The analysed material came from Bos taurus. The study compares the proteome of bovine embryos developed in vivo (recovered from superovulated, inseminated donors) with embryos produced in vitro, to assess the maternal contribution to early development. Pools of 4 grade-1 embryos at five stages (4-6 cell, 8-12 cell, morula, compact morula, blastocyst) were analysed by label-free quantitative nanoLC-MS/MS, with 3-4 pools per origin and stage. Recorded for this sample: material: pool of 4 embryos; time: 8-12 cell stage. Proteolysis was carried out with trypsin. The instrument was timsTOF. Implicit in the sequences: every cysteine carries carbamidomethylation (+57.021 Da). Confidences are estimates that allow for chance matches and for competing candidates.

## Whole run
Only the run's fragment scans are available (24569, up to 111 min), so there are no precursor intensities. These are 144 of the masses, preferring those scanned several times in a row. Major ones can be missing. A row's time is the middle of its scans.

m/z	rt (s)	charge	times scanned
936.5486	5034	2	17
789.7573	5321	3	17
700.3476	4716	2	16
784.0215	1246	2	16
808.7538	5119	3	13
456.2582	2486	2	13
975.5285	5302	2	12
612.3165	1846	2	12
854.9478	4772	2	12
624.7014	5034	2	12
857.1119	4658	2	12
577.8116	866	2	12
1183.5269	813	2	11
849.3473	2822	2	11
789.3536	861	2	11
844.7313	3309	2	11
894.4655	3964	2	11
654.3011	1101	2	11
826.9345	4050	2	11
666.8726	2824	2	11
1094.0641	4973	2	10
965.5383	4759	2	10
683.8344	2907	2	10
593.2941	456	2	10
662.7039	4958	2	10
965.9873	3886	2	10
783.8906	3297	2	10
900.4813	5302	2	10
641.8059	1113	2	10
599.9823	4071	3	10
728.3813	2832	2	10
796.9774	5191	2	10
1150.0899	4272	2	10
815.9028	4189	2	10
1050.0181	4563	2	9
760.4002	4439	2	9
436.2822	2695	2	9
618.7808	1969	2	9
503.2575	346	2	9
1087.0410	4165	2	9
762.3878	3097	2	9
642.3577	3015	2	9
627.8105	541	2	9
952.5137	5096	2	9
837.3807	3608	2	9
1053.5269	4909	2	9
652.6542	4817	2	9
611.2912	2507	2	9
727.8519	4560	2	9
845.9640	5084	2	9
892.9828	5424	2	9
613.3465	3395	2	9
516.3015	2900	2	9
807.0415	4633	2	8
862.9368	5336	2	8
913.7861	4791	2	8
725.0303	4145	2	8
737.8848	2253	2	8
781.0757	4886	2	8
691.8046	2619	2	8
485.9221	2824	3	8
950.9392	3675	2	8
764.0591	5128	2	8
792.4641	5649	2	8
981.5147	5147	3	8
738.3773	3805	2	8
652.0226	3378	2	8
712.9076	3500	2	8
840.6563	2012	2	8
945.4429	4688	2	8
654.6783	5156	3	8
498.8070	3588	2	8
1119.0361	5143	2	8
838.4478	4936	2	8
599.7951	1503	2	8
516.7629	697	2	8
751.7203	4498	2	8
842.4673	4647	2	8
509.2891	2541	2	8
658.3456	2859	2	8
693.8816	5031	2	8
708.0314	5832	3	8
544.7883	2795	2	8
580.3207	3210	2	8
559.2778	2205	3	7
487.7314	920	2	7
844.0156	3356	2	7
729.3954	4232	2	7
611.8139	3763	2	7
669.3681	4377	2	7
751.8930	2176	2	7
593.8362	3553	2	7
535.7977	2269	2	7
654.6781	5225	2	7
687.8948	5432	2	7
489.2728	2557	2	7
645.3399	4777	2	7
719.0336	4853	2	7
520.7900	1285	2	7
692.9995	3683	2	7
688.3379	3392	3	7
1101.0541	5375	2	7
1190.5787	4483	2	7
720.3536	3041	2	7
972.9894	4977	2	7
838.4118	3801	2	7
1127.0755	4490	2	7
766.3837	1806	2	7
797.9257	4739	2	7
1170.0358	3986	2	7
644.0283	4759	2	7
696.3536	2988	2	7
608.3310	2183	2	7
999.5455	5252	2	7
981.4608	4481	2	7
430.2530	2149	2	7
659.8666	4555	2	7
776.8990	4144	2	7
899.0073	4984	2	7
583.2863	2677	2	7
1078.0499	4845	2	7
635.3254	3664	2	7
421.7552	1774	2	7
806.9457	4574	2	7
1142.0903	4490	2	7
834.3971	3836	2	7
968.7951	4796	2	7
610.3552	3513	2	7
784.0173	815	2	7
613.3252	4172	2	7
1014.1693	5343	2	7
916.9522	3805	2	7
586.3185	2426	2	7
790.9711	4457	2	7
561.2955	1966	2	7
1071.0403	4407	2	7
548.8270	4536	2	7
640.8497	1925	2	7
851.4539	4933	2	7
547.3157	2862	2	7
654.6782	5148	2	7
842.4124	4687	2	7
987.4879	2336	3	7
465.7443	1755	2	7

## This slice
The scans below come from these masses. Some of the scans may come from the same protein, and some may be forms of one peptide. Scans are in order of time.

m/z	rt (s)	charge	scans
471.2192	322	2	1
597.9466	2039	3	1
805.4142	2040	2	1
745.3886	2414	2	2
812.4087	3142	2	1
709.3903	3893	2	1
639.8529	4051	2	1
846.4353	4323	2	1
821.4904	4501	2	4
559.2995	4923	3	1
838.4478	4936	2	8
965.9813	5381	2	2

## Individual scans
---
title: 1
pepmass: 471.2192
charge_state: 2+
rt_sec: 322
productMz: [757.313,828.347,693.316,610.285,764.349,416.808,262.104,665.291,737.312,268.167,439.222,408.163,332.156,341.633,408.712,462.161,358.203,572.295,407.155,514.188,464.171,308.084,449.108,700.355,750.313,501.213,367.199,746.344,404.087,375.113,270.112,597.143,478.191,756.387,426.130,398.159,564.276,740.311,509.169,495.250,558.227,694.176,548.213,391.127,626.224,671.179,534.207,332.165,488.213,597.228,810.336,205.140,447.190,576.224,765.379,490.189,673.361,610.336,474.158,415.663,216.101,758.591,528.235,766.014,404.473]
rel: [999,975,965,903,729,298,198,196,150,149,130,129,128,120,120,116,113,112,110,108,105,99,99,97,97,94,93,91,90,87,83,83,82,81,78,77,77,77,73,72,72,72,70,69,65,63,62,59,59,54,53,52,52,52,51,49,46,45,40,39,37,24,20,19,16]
Matched peaks: 268.167: b3-CH4SO; 332.165: b3; 367.199: y3; 391.127: M[+15.9949]DQ internal; 407.155: DQY internal; 439.222: precursor-CH4SO 2+; 447.190: b4; 462.161: AM[+15.9949]DQ internal; 495.250: y4; 558.227: b5-NH3; 610.285: y5; 693.316: y6-CH4SO; 757.313: y6; 810.336: y7-H2O; 828.347: y7
Call: IAM[+15.9949]DQYGK (firm)

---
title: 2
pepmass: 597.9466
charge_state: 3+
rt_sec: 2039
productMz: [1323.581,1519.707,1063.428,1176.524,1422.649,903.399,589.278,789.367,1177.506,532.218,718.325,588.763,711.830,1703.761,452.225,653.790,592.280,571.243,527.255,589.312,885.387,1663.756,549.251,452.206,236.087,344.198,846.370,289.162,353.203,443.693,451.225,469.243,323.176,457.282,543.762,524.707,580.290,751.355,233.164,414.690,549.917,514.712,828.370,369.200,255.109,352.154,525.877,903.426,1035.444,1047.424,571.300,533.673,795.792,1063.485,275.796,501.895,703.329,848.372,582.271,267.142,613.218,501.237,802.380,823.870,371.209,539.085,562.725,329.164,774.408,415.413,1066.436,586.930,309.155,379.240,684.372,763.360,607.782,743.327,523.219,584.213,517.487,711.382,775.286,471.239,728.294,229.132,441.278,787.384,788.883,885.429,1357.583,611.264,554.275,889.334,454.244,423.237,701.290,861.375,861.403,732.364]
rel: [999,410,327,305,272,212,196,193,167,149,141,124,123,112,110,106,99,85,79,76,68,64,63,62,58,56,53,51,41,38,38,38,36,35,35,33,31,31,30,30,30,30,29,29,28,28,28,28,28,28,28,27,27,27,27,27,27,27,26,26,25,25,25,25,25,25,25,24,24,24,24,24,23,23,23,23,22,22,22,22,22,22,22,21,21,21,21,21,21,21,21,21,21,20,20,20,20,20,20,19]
Matched peaks: 255.109: b4-H2O; 289.162: y2; 344.198: PVF internal; 414.690: y6-H2O 2+; 443.693: y7-NH3 2+; 451.225: b6-H2O; 452.206: y7 2+; 452.225: y3; 457.282: PVFL internal; 469.243: b6; 523.219: y8-H2O 2+; 532.218: y8 2+; 588.763: y9 2+; 589.278: y4; 592.280: precursor-NH3 3+; 653.790: y10-NH3 2+; 701.290: y5-NH3; 703.329: y11-NH3 2+; 711.382: b8-H2O; 711.830: y11 2+; 718.325: y5; 743.327: b14-H2O 2+; 751.355: y12-H2O 2+; 788.883: y13 2+; 823.870: y14-NH3 2+; 828.370: y6-H2O; 846.370: y6; 885.387: y7-H2O; 903.399: y7; 1063.428: y8; 1176.524: y9; 1323.581: y10; 1422.649: y11; 1519.707: y12; 1663.756: y14; 1703.761: y15-NH3
Call: AGSGPVFLCGQEHYNR (firm)

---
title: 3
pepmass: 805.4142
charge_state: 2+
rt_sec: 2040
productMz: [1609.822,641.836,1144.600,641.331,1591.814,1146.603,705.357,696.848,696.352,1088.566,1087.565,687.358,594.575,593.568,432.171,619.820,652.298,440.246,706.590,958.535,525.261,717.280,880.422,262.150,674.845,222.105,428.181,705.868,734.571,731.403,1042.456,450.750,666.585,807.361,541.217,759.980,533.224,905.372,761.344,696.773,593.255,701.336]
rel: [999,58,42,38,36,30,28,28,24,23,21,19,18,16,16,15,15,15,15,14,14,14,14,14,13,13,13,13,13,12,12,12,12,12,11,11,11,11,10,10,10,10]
Matched peaks: 262.150: y2; 641.331: y11 2+; 641.836: y11 2+ isotope; 652.298: b6; 674.845: b12 2+; 696.352: y12-H2O 2+; 696.848: y12-NH3 2+; 705.357: y12 2+; 731.403: y6; 958.535: y8; 1087.565: y9; 1088.566: y9 isotope; 1144.600: y10; 1609.822: precursor
Call: SLQHGEQVNEILSR (good)

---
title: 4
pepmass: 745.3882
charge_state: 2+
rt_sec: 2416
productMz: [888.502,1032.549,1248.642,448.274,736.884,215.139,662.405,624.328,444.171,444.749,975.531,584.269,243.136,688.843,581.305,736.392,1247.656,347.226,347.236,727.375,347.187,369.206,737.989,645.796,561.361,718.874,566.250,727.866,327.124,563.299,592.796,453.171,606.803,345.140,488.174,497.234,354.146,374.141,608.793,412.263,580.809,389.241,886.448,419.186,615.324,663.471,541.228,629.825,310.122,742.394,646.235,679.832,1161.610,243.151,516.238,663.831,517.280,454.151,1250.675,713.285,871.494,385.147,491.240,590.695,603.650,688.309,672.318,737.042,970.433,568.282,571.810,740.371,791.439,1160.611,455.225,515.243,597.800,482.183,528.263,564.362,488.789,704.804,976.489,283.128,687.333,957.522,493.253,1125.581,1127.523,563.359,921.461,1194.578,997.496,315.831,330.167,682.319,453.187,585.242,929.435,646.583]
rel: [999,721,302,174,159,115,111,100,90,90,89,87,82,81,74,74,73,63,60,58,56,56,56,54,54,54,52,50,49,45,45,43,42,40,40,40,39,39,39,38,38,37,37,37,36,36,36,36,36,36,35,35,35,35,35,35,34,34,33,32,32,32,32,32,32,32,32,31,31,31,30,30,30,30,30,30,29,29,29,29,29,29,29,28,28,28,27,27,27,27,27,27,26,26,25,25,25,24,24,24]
Matched peaks: 215.139: a2; 243.136: b2; 330.167: b3; 345.140: ESQ internal; 347.226: y3; 444.749: y8 2+; 448.274: y4; 497.234: b5-H2O; 515.243: b5; 561.361: y5; 571.810: y11-H2O 2+; 580.809: y11 2+; 584.269: b6-H2O; 585.242: b6-NH3; 615.324: y12-H2O 2+; 624.328: y12 2+; 662.405: y6; 679.832: y13-H2O 2+; 688.843: y13 2+; 736.392: precursor-H2O 2+; 736.884: precursor-NH3 2+; 791.439: y7; 888.502: y8; 929.435: b9; 957.522: y9-H2O; 975.531: y9; 1032.549: y10; 1160.611: y11; 1161.610: y11 isotope; 1247.656: y12
Call: LESQGSPETLTSLK (firm)

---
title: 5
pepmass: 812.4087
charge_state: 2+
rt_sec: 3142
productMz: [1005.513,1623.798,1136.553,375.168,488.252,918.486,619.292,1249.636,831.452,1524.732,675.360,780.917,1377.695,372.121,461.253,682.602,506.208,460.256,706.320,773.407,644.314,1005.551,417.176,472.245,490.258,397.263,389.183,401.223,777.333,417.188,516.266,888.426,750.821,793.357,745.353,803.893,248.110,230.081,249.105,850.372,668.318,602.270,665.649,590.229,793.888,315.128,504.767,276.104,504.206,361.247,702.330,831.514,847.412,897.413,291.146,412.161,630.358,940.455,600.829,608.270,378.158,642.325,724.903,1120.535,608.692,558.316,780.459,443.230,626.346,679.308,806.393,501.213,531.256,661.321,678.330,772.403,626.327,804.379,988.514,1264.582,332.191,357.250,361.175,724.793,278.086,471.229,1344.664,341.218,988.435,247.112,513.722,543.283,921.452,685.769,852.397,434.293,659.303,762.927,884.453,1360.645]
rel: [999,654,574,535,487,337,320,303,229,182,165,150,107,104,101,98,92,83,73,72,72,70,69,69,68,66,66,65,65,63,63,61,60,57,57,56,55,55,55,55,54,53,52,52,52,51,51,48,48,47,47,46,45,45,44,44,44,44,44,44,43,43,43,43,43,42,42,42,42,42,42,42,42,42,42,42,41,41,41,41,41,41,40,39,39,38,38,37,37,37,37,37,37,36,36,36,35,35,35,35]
Matched peaks: 247.112: b2; 315.128: ENA internal; 361.247: y3; 375.168: b3; 389.183: M[+15.9949]QL internal; 460.256: a4; 471.229: b4-NH3; 488.252: b4; 602.270: b5-NH3; 619.292: b5; 642.325: b6-CH4SO; 675.360: y6; 678.330: a6; 706.320: b6; 793.357: b7; 803.893: precursor-NH3 2+; 831.452: y8; 850.372: b8; 918.486: y9; 1005.513: y10; 1136.553: y11; 1249.636: y12; 1377.695: y13; 1524.732: y14; 1623.798: precursor
Call: VM[+15.9949]QLMSSGVENALTK (firm)

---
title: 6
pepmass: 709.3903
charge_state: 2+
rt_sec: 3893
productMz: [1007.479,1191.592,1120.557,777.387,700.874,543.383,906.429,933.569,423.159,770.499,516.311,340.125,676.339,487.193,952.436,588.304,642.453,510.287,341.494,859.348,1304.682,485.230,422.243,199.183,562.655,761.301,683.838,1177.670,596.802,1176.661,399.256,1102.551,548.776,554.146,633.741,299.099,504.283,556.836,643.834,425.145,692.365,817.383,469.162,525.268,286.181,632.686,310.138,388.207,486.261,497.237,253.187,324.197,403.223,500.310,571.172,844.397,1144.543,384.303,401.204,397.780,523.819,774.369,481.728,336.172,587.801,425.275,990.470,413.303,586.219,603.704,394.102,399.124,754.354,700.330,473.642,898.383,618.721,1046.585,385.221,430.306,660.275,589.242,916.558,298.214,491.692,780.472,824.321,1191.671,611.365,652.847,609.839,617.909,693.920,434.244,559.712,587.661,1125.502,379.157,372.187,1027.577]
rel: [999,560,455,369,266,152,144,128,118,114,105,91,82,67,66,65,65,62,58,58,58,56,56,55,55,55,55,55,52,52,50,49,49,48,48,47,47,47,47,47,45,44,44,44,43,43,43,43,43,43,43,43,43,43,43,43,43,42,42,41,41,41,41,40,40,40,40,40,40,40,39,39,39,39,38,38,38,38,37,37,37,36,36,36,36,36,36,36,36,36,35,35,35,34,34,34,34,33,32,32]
Matched peaks: 298.214: b3; 385.221: y3-H2O; 399.256: LALT internal; 403.223: y3; 516.311: y4; 643.834: y11-H2O 2+; 652.847: y11 2+; 676.339: y5; 700.874: precursor-NH3 2+; 777.387: y6; 906.429: y7; 1007.479: y8; 1102.551: y9-H2O; 1120.557: y9; 1191.592: y10; 1304.682: y11
Call: ILALTETCLVER (firm)

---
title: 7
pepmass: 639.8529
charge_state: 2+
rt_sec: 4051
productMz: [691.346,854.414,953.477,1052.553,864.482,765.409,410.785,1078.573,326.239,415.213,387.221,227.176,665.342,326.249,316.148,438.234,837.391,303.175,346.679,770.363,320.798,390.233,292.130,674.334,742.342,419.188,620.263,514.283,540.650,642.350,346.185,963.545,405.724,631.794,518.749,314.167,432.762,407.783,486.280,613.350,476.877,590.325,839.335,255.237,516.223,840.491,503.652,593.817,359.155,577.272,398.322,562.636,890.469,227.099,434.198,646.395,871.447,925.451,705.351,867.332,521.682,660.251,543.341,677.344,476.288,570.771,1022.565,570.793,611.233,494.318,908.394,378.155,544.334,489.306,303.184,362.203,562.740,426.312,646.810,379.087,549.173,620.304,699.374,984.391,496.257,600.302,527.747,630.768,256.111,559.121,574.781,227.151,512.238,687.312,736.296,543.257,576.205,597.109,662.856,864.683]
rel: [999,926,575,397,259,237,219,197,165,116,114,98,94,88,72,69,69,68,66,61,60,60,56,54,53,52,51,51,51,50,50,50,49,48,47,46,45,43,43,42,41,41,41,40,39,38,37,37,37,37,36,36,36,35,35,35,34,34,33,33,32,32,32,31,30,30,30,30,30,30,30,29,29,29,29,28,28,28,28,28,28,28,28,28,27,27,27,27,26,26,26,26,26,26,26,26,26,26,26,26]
Matched peaks: 316.148: b3; 387.221: a4; 415.213: b4; 438.234: y3; 514.283: b5; 613.350: b6; 765.409: y6; 864.482: y7; 963.545: y8; 1078.573: y9
Call: SLDVVVDLYQK (good)

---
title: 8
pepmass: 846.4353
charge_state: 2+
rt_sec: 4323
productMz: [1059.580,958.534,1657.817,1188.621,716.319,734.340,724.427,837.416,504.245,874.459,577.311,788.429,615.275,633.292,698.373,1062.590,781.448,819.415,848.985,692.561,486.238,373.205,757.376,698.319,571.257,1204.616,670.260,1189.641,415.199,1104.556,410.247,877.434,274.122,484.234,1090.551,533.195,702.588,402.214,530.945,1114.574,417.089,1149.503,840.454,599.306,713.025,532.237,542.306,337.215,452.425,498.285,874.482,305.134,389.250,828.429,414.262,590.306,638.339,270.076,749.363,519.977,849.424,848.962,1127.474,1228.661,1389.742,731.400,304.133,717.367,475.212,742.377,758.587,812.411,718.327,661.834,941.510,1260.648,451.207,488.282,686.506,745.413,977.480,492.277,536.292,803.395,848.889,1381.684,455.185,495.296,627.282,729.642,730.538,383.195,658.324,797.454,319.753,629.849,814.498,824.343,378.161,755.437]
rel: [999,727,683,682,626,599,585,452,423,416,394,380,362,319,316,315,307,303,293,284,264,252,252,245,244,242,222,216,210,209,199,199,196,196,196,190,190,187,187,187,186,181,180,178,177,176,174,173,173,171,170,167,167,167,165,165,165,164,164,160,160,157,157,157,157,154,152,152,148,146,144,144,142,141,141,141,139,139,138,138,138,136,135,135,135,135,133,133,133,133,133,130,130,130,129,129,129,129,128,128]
Matched peaks: 304.133: b3; 486.238: b5-H2O; 504.245: b5; 615.275: b6-H2O; 633.292: b6; 716.319: b7-H2O; 724.427: y7-CH4SO; 734.340: b7; 781.448: y8-CH4SO; 788.429: y7; 828.429: y8-NH3; 941.510: y9-NH3; 958.534: y9; 1059.580: y10; 1114.574: b11; 1188.621: y11; 1381.684: b14-NH3
Call: TMASLETIGPLINGM[+15.9949]K (good)

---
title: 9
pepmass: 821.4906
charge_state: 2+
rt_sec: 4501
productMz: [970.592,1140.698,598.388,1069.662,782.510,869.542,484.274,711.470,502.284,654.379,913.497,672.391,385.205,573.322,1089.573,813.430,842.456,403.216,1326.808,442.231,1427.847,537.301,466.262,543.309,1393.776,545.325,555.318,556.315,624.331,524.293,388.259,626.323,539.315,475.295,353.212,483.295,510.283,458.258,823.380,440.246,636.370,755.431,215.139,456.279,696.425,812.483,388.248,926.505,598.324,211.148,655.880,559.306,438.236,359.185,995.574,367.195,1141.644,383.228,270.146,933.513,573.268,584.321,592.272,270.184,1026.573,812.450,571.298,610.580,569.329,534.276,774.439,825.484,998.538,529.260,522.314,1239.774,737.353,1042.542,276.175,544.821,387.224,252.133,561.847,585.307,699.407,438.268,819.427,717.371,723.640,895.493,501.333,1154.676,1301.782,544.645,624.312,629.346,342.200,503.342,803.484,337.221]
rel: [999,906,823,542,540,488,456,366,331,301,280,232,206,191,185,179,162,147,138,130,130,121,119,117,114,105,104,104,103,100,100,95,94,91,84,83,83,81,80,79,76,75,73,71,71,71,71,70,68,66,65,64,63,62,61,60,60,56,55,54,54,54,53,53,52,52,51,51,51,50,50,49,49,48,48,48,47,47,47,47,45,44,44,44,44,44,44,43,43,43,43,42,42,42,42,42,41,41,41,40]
Matched peaks: 215.139: b2; 385.205: b4-H2O; 388.259: y3; 403.216: b4; 484.274: b5-H2O; 501.333: y4; 502.284: b5; 545.325: a6; 555.318: b6-H2O; 561.847: y11-H2O 2+; 573.322: b6; 598.388: y5; 654.379: b7-H2O; 672.391: b7; 711.470: y6; 755.431: b8-H2O; 782.510: y7; 812.483: precursor-H2O 2+; 842.456: b9-H2O; 869.542: y8; 913.497: b10-H2O; 970.592: y9; 1026.573: b11-H2O; 1069.662: y10; 1140.698: y11; 1141.644: b12; 1239.774: y12; 1326.808: y13; 1427.847: y14
Call: TITSVAVTSALPIIQK (firm)

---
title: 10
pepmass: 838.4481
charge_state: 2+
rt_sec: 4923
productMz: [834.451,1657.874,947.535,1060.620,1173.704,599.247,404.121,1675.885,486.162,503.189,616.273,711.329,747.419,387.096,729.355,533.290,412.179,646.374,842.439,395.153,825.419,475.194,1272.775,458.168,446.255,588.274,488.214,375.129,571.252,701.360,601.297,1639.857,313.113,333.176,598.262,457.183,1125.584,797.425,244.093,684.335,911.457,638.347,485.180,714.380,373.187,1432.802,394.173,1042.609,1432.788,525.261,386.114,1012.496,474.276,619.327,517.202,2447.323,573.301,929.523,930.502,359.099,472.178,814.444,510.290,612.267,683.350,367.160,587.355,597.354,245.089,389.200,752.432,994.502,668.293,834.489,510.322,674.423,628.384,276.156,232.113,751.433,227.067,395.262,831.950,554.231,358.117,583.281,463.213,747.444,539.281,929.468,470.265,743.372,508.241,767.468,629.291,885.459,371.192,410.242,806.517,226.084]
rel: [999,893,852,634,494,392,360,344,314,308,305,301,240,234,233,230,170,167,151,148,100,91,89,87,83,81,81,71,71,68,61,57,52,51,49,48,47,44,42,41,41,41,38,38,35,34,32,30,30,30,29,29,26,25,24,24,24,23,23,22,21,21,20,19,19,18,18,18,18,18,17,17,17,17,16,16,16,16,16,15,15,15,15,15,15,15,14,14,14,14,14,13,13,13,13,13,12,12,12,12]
Matched peaks: 226.084: b2-H2O; 227.067: b2-NH3; 244.093: b2; 276.156: y2; 333.176: y3; 373.187: CVL internal; 375.129: DCV internal; 386.114: b3-H2O; 387.096: b3-NH3; 389.200: STIS internal; 404.121: b3; 446.255: y4; 474.276: y9 2+; 475.194: a4; 485.180: b4-H2O; 486.162: b4-NH3; 488.214: DCVL internal; 503.189: b4; 533.290: y5; 587.355: y11 2+; 588.274: a5; 598.262: b5-H2O; 599.247: b5-NH3; 616.273: b5; 646.374: y6; 701.360: a6; 729.355: b6; 747.419: y7; 814.444: a7; 825.419: b7-NH3; 834.451: y8; 842.439: b7; 911.457: b8-H2O; 929.468: b8; 929.523: y9-H2O; 930.502: y9-NH3; 947.535: y9; 1042.609: y10-H2O; 1060.620: y10; 1125.584: b10-H2O; 1173.704: y11; 1272.775: y12; 1432.802: y13; 1675.885: precursor
Call: QDCVLLLSTISLGEK (firm)

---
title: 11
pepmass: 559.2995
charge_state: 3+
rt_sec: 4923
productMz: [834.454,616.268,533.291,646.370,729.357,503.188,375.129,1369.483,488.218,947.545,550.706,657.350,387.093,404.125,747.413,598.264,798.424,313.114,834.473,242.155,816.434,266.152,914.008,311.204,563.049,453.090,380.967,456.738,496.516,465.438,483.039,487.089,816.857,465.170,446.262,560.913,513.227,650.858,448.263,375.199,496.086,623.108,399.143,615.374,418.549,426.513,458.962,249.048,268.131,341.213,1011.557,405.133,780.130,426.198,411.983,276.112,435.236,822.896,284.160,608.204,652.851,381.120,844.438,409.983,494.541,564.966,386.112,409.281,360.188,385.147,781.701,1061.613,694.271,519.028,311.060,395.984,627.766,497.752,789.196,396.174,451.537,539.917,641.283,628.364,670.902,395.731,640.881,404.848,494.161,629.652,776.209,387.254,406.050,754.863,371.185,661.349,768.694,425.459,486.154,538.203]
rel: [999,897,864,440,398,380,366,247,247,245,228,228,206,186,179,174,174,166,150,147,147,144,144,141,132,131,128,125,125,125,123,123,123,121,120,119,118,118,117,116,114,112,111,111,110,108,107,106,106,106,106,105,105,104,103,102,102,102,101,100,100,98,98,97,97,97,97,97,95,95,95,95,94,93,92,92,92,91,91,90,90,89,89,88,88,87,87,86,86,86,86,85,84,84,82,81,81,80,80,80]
The same neutral mass as scan 10, in a different charge state and at about the same time. Recurring here: scan 10's b5, b6, y4, y5, y6, y7, y8 and y9.
Matched peaks: 375.129: DCV internal; 386.112: b3-H2O; 387.093: b3-NH3; 404.125: b3; 446.262: y4; 488.218: DCVL internal; 503.188: b4; 533.291: y5; 598.264: b5-H2O; 616.268: b5; 628.364: y6-H2O; 646.370: y6; 729.357: b6; 747.413: y7; 816.434: y8-H2O; 834.454: y8; 947.545: y9
Call: QDCVLLLSTISLGEK (firm)

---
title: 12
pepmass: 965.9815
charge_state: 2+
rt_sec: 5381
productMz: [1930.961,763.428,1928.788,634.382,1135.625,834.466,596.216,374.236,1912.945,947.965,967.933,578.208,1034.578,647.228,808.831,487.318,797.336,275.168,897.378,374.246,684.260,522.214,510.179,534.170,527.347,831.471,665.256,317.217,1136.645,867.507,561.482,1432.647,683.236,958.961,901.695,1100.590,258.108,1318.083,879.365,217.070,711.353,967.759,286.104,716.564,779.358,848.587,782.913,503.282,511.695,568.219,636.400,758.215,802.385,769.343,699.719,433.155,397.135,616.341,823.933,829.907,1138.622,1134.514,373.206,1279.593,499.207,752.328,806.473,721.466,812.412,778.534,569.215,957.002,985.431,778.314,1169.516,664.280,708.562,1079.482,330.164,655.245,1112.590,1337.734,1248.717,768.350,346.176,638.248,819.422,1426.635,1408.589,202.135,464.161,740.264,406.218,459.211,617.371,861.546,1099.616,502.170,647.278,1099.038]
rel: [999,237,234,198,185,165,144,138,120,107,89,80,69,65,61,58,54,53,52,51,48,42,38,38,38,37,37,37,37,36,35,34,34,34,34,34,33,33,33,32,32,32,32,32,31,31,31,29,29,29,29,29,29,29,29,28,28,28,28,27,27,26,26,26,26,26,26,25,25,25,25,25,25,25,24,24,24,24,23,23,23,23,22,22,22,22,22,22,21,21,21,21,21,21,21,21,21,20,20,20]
Matched peaks: 275.168: y2; 330.164: ESI internal; 373.206: TSLA internal; 374.236: y3; 433.155: STDE internal; 487.318: y4; 568.219: a5; 578.208: b5-H2O; 596.216: b5; 616.341: y11-NH3 2+; 634.382: y5; 683.236: b6; 763.428: y6; 778.314: b7-H2O; 834.466: y7; 879.365: b8-H2O; 897.378: b8; 1034.578: y9; 1079.482: b10-H2O; 1135.625: y10; 1248.717: y11; 1426.635: b13-H2O
Call: YSTDESITSLAEFIVQK (firm)

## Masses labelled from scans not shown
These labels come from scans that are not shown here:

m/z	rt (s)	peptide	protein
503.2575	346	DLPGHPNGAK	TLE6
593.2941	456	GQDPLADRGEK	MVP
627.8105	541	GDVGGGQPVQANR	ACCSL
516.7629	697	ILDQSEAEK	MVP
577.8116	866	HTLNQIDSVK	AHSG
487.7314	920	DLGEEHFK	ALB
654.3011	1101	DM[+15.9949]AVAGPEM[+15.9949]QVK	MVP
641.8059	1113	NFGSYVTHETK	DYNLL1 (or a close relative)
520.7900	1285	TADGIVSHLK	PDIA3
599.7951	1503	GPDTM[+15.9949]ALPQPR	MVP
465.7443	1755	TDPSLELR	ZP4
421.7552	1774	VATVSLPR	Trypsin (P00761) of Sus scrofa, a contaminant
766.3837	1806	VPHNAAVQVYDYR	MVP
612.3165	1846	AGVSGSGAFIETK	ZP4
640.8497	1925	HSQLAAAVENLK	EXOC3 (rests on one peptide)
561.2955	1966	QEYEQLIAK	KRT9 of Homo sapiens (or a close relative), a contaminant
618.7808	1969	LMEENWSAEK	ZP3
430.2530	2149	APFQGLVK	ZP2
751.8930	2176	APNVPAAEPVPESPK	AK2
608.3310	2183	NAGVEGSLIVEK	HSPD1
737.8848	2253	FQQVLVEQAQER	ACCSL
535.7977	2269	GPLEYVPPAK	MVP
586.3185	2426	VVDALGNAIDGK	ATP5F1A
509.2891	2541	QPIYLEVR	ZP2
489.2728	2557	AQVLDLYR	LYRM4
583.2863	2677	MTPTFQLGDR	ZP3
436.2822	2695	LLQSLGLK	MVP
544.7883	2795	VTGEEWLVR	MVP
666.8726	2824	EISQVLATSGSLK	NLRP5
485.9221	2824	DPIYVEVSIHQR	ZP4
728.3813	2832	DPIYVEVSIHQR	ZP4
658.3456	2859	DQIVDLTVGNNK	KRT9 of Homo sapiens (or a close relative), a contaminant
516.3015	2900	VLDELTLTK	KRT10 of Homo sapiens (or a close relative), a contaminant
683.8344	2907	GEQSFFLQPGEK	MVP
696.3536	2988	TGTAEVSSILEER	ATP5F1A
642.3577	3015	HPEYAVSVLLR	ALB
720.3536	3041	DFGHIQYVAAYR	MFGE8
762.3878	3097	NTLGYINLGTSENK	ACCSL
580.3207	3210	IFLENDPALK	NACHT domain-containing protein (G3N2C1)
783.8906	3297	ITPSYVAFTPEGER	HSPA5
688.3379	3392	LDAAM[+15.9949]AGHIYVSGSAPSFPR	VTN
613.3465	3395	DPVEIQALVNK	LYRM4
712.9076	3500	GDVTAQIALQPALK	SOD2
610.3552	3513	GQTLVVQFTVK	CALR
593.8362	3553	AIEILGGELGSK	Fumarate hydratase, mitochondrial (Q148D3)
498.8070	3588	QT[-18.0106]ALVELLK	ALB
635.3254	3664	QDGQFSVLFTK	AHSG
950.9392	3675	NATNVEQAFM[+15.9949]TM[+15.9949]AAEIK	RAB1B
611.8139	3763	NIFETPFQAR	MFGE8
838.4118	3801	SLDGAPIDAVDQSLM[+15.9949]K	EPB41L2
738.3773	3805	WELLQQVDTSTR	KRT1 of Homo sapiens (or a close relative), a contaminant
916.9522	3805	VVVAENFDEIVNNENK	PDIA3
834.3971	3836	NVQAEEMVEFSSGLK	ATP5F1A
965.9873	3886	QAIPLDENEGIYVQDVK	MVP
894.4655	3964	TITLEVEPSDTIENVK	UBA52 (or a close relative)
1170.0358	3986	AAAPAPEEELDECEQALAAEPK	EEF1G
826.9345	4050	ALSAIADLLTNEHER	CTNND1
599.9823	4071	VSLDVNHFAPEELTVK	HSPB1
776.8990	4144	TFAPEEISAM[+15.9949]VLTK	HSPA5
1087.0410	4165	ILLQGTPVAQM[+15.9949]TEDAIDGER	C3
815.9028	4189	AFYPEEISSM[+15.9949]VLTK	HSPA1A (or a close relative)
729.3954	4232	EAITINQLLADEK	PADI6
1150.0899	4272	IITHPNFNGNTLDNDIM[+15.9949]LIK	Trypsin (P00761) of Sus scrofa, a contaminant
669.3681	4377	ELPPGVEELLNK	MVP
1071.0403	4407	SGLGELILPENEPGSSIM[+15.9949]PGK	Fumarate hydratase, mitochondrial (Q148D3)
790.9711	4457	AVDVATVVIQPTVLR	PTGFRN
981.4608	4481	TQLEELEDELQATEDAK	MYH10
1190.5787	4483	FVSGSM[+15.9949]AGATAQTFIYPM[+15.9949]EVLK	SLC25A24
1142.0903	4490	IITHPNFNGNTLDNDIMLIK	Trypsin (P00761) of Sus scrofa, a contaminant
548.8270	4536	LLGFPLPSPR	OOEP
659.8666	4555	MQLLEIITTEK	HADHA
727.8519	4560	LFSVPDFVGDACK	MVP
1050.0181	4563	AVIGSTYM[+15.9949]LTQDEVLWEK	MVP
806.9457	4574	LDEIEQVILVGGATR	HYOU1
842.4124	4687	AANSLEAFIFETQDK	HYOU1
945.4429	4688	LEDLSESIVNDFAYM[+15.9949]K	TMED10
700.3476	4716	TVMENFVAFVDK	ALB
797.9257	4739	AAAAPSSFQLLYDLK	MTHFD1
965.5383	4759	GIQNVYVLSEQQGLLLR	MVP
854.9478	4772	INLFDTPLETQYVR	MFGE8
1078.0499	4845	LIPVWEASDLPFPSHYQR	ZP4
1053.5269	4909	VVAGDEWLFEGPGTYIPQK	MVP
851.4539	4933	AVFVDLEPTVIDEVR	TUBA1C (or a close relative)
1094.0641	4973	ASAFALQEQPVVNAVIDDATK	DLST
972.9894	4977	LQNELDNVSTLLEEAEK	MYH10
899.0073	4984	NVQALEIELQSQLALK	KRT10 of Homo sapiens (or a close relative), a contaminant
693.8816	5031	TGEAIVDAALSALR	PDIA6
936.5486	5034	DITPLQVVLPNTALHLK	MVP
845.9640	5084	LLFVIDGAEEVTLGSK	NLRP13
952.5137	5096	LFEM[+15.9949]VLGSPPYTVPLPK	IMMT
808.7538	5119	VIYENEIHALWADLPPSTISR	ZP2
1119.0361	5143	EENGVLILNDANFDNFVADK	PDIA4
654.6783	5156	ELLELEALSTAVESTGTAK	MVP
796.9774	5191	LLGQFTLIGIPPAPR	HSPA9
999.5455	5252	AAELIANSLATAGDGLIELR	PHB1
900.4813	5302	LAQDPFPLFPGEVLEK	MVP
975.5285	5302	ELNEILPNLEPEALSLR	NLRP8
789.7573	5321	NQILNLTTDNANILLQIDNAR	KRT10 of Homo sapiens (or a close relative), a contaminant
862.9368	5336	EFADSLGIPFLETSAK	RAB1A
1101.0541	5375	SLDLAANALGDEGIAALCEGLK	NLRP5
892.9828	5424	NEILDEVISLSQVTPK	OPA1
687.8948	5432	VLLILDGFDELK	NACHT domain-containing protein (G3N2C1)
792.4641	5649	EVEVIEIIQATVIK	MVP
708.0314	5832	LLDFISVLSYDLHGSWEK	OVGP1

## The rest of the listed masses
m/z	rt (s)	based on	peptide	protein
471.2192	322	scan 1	IAM[+15.9949]DQYGK	DNAJC13
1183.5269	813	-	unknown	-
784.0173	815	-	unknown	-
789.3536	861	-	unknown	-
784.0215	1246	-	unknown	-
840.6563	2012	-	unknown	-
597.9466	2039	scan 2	AGSGPVFLCGQEHYNR	NPM2
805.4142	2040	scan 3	SLQHGEQVNEILSR	DNAJC13
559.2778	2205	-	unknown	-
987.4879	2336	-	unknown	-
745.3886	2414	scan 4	LESQGSPETLTSLK	HACD3
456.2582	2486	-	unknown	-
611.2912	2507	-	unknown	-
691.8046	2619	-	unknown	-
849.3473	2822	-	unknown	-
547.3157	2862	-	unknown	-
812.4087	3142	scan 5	VM[+15.9949]QLMSSGVENALTK	PLIN2
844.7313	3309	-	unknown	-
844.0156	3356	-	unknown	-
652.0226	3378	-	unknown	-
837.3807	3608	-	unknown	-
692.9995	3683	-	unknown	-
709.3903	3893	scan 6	ILALTETCLVER	DNAJC13
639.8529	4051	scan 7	SLDVVVDLYQK	MON2
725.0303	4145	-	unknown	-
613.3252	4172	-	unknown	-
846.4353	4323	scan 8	TMASLETIGPLINGM[+15.9949]K	DNAJC13
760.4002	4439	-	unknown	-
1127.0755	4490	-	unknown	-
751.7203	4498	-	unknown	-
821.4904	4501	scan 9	TITSVAVTSALPIIQK	PLIN2
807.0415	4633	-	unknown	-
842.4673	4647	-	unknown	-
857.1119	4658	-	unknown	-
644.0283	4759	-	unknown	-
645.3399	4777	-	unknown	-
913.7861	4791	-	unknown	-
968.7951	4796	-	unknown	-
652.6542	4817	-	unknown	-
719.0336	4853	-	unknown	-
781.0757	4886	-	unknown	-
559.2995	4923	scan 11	QDCVLLLSTISLGEK	NPM2
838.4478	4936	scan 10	QDCVLLLSTISLGEK	NPM2
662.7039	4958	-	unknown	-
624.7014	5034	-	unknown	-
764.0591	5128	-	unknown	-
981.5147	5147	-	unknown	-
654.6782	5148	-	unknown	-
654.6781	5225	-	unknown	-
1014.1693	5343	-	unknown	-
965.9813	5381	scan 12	YSTDESITSLAEFIVQK	DNAJC13

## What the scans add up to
- Scans 1, 3, 6, 8 and 12: 5 peptides of DnaJ heat shock protein family (Hsp40) member C13 (DNAJC13, A0AAA9SZH0). These scans cover residues 285-301, 313-324, 745-752, 2144-2159 and 2228-2241 of its 2302 residues.
- Scans 2, 10 and 11: 2 peptides of Nucleoplasmin-2 (NPM2, D2DSG3). These scans cover residues 40-54 and 107-122 of its 200 residues.
- Scans 5 and 9: 2 peptides of Perilipin-2 (PLIN2, Q9TUM6). These scans cover residues 56-71 and 168-182 of its 450 residues.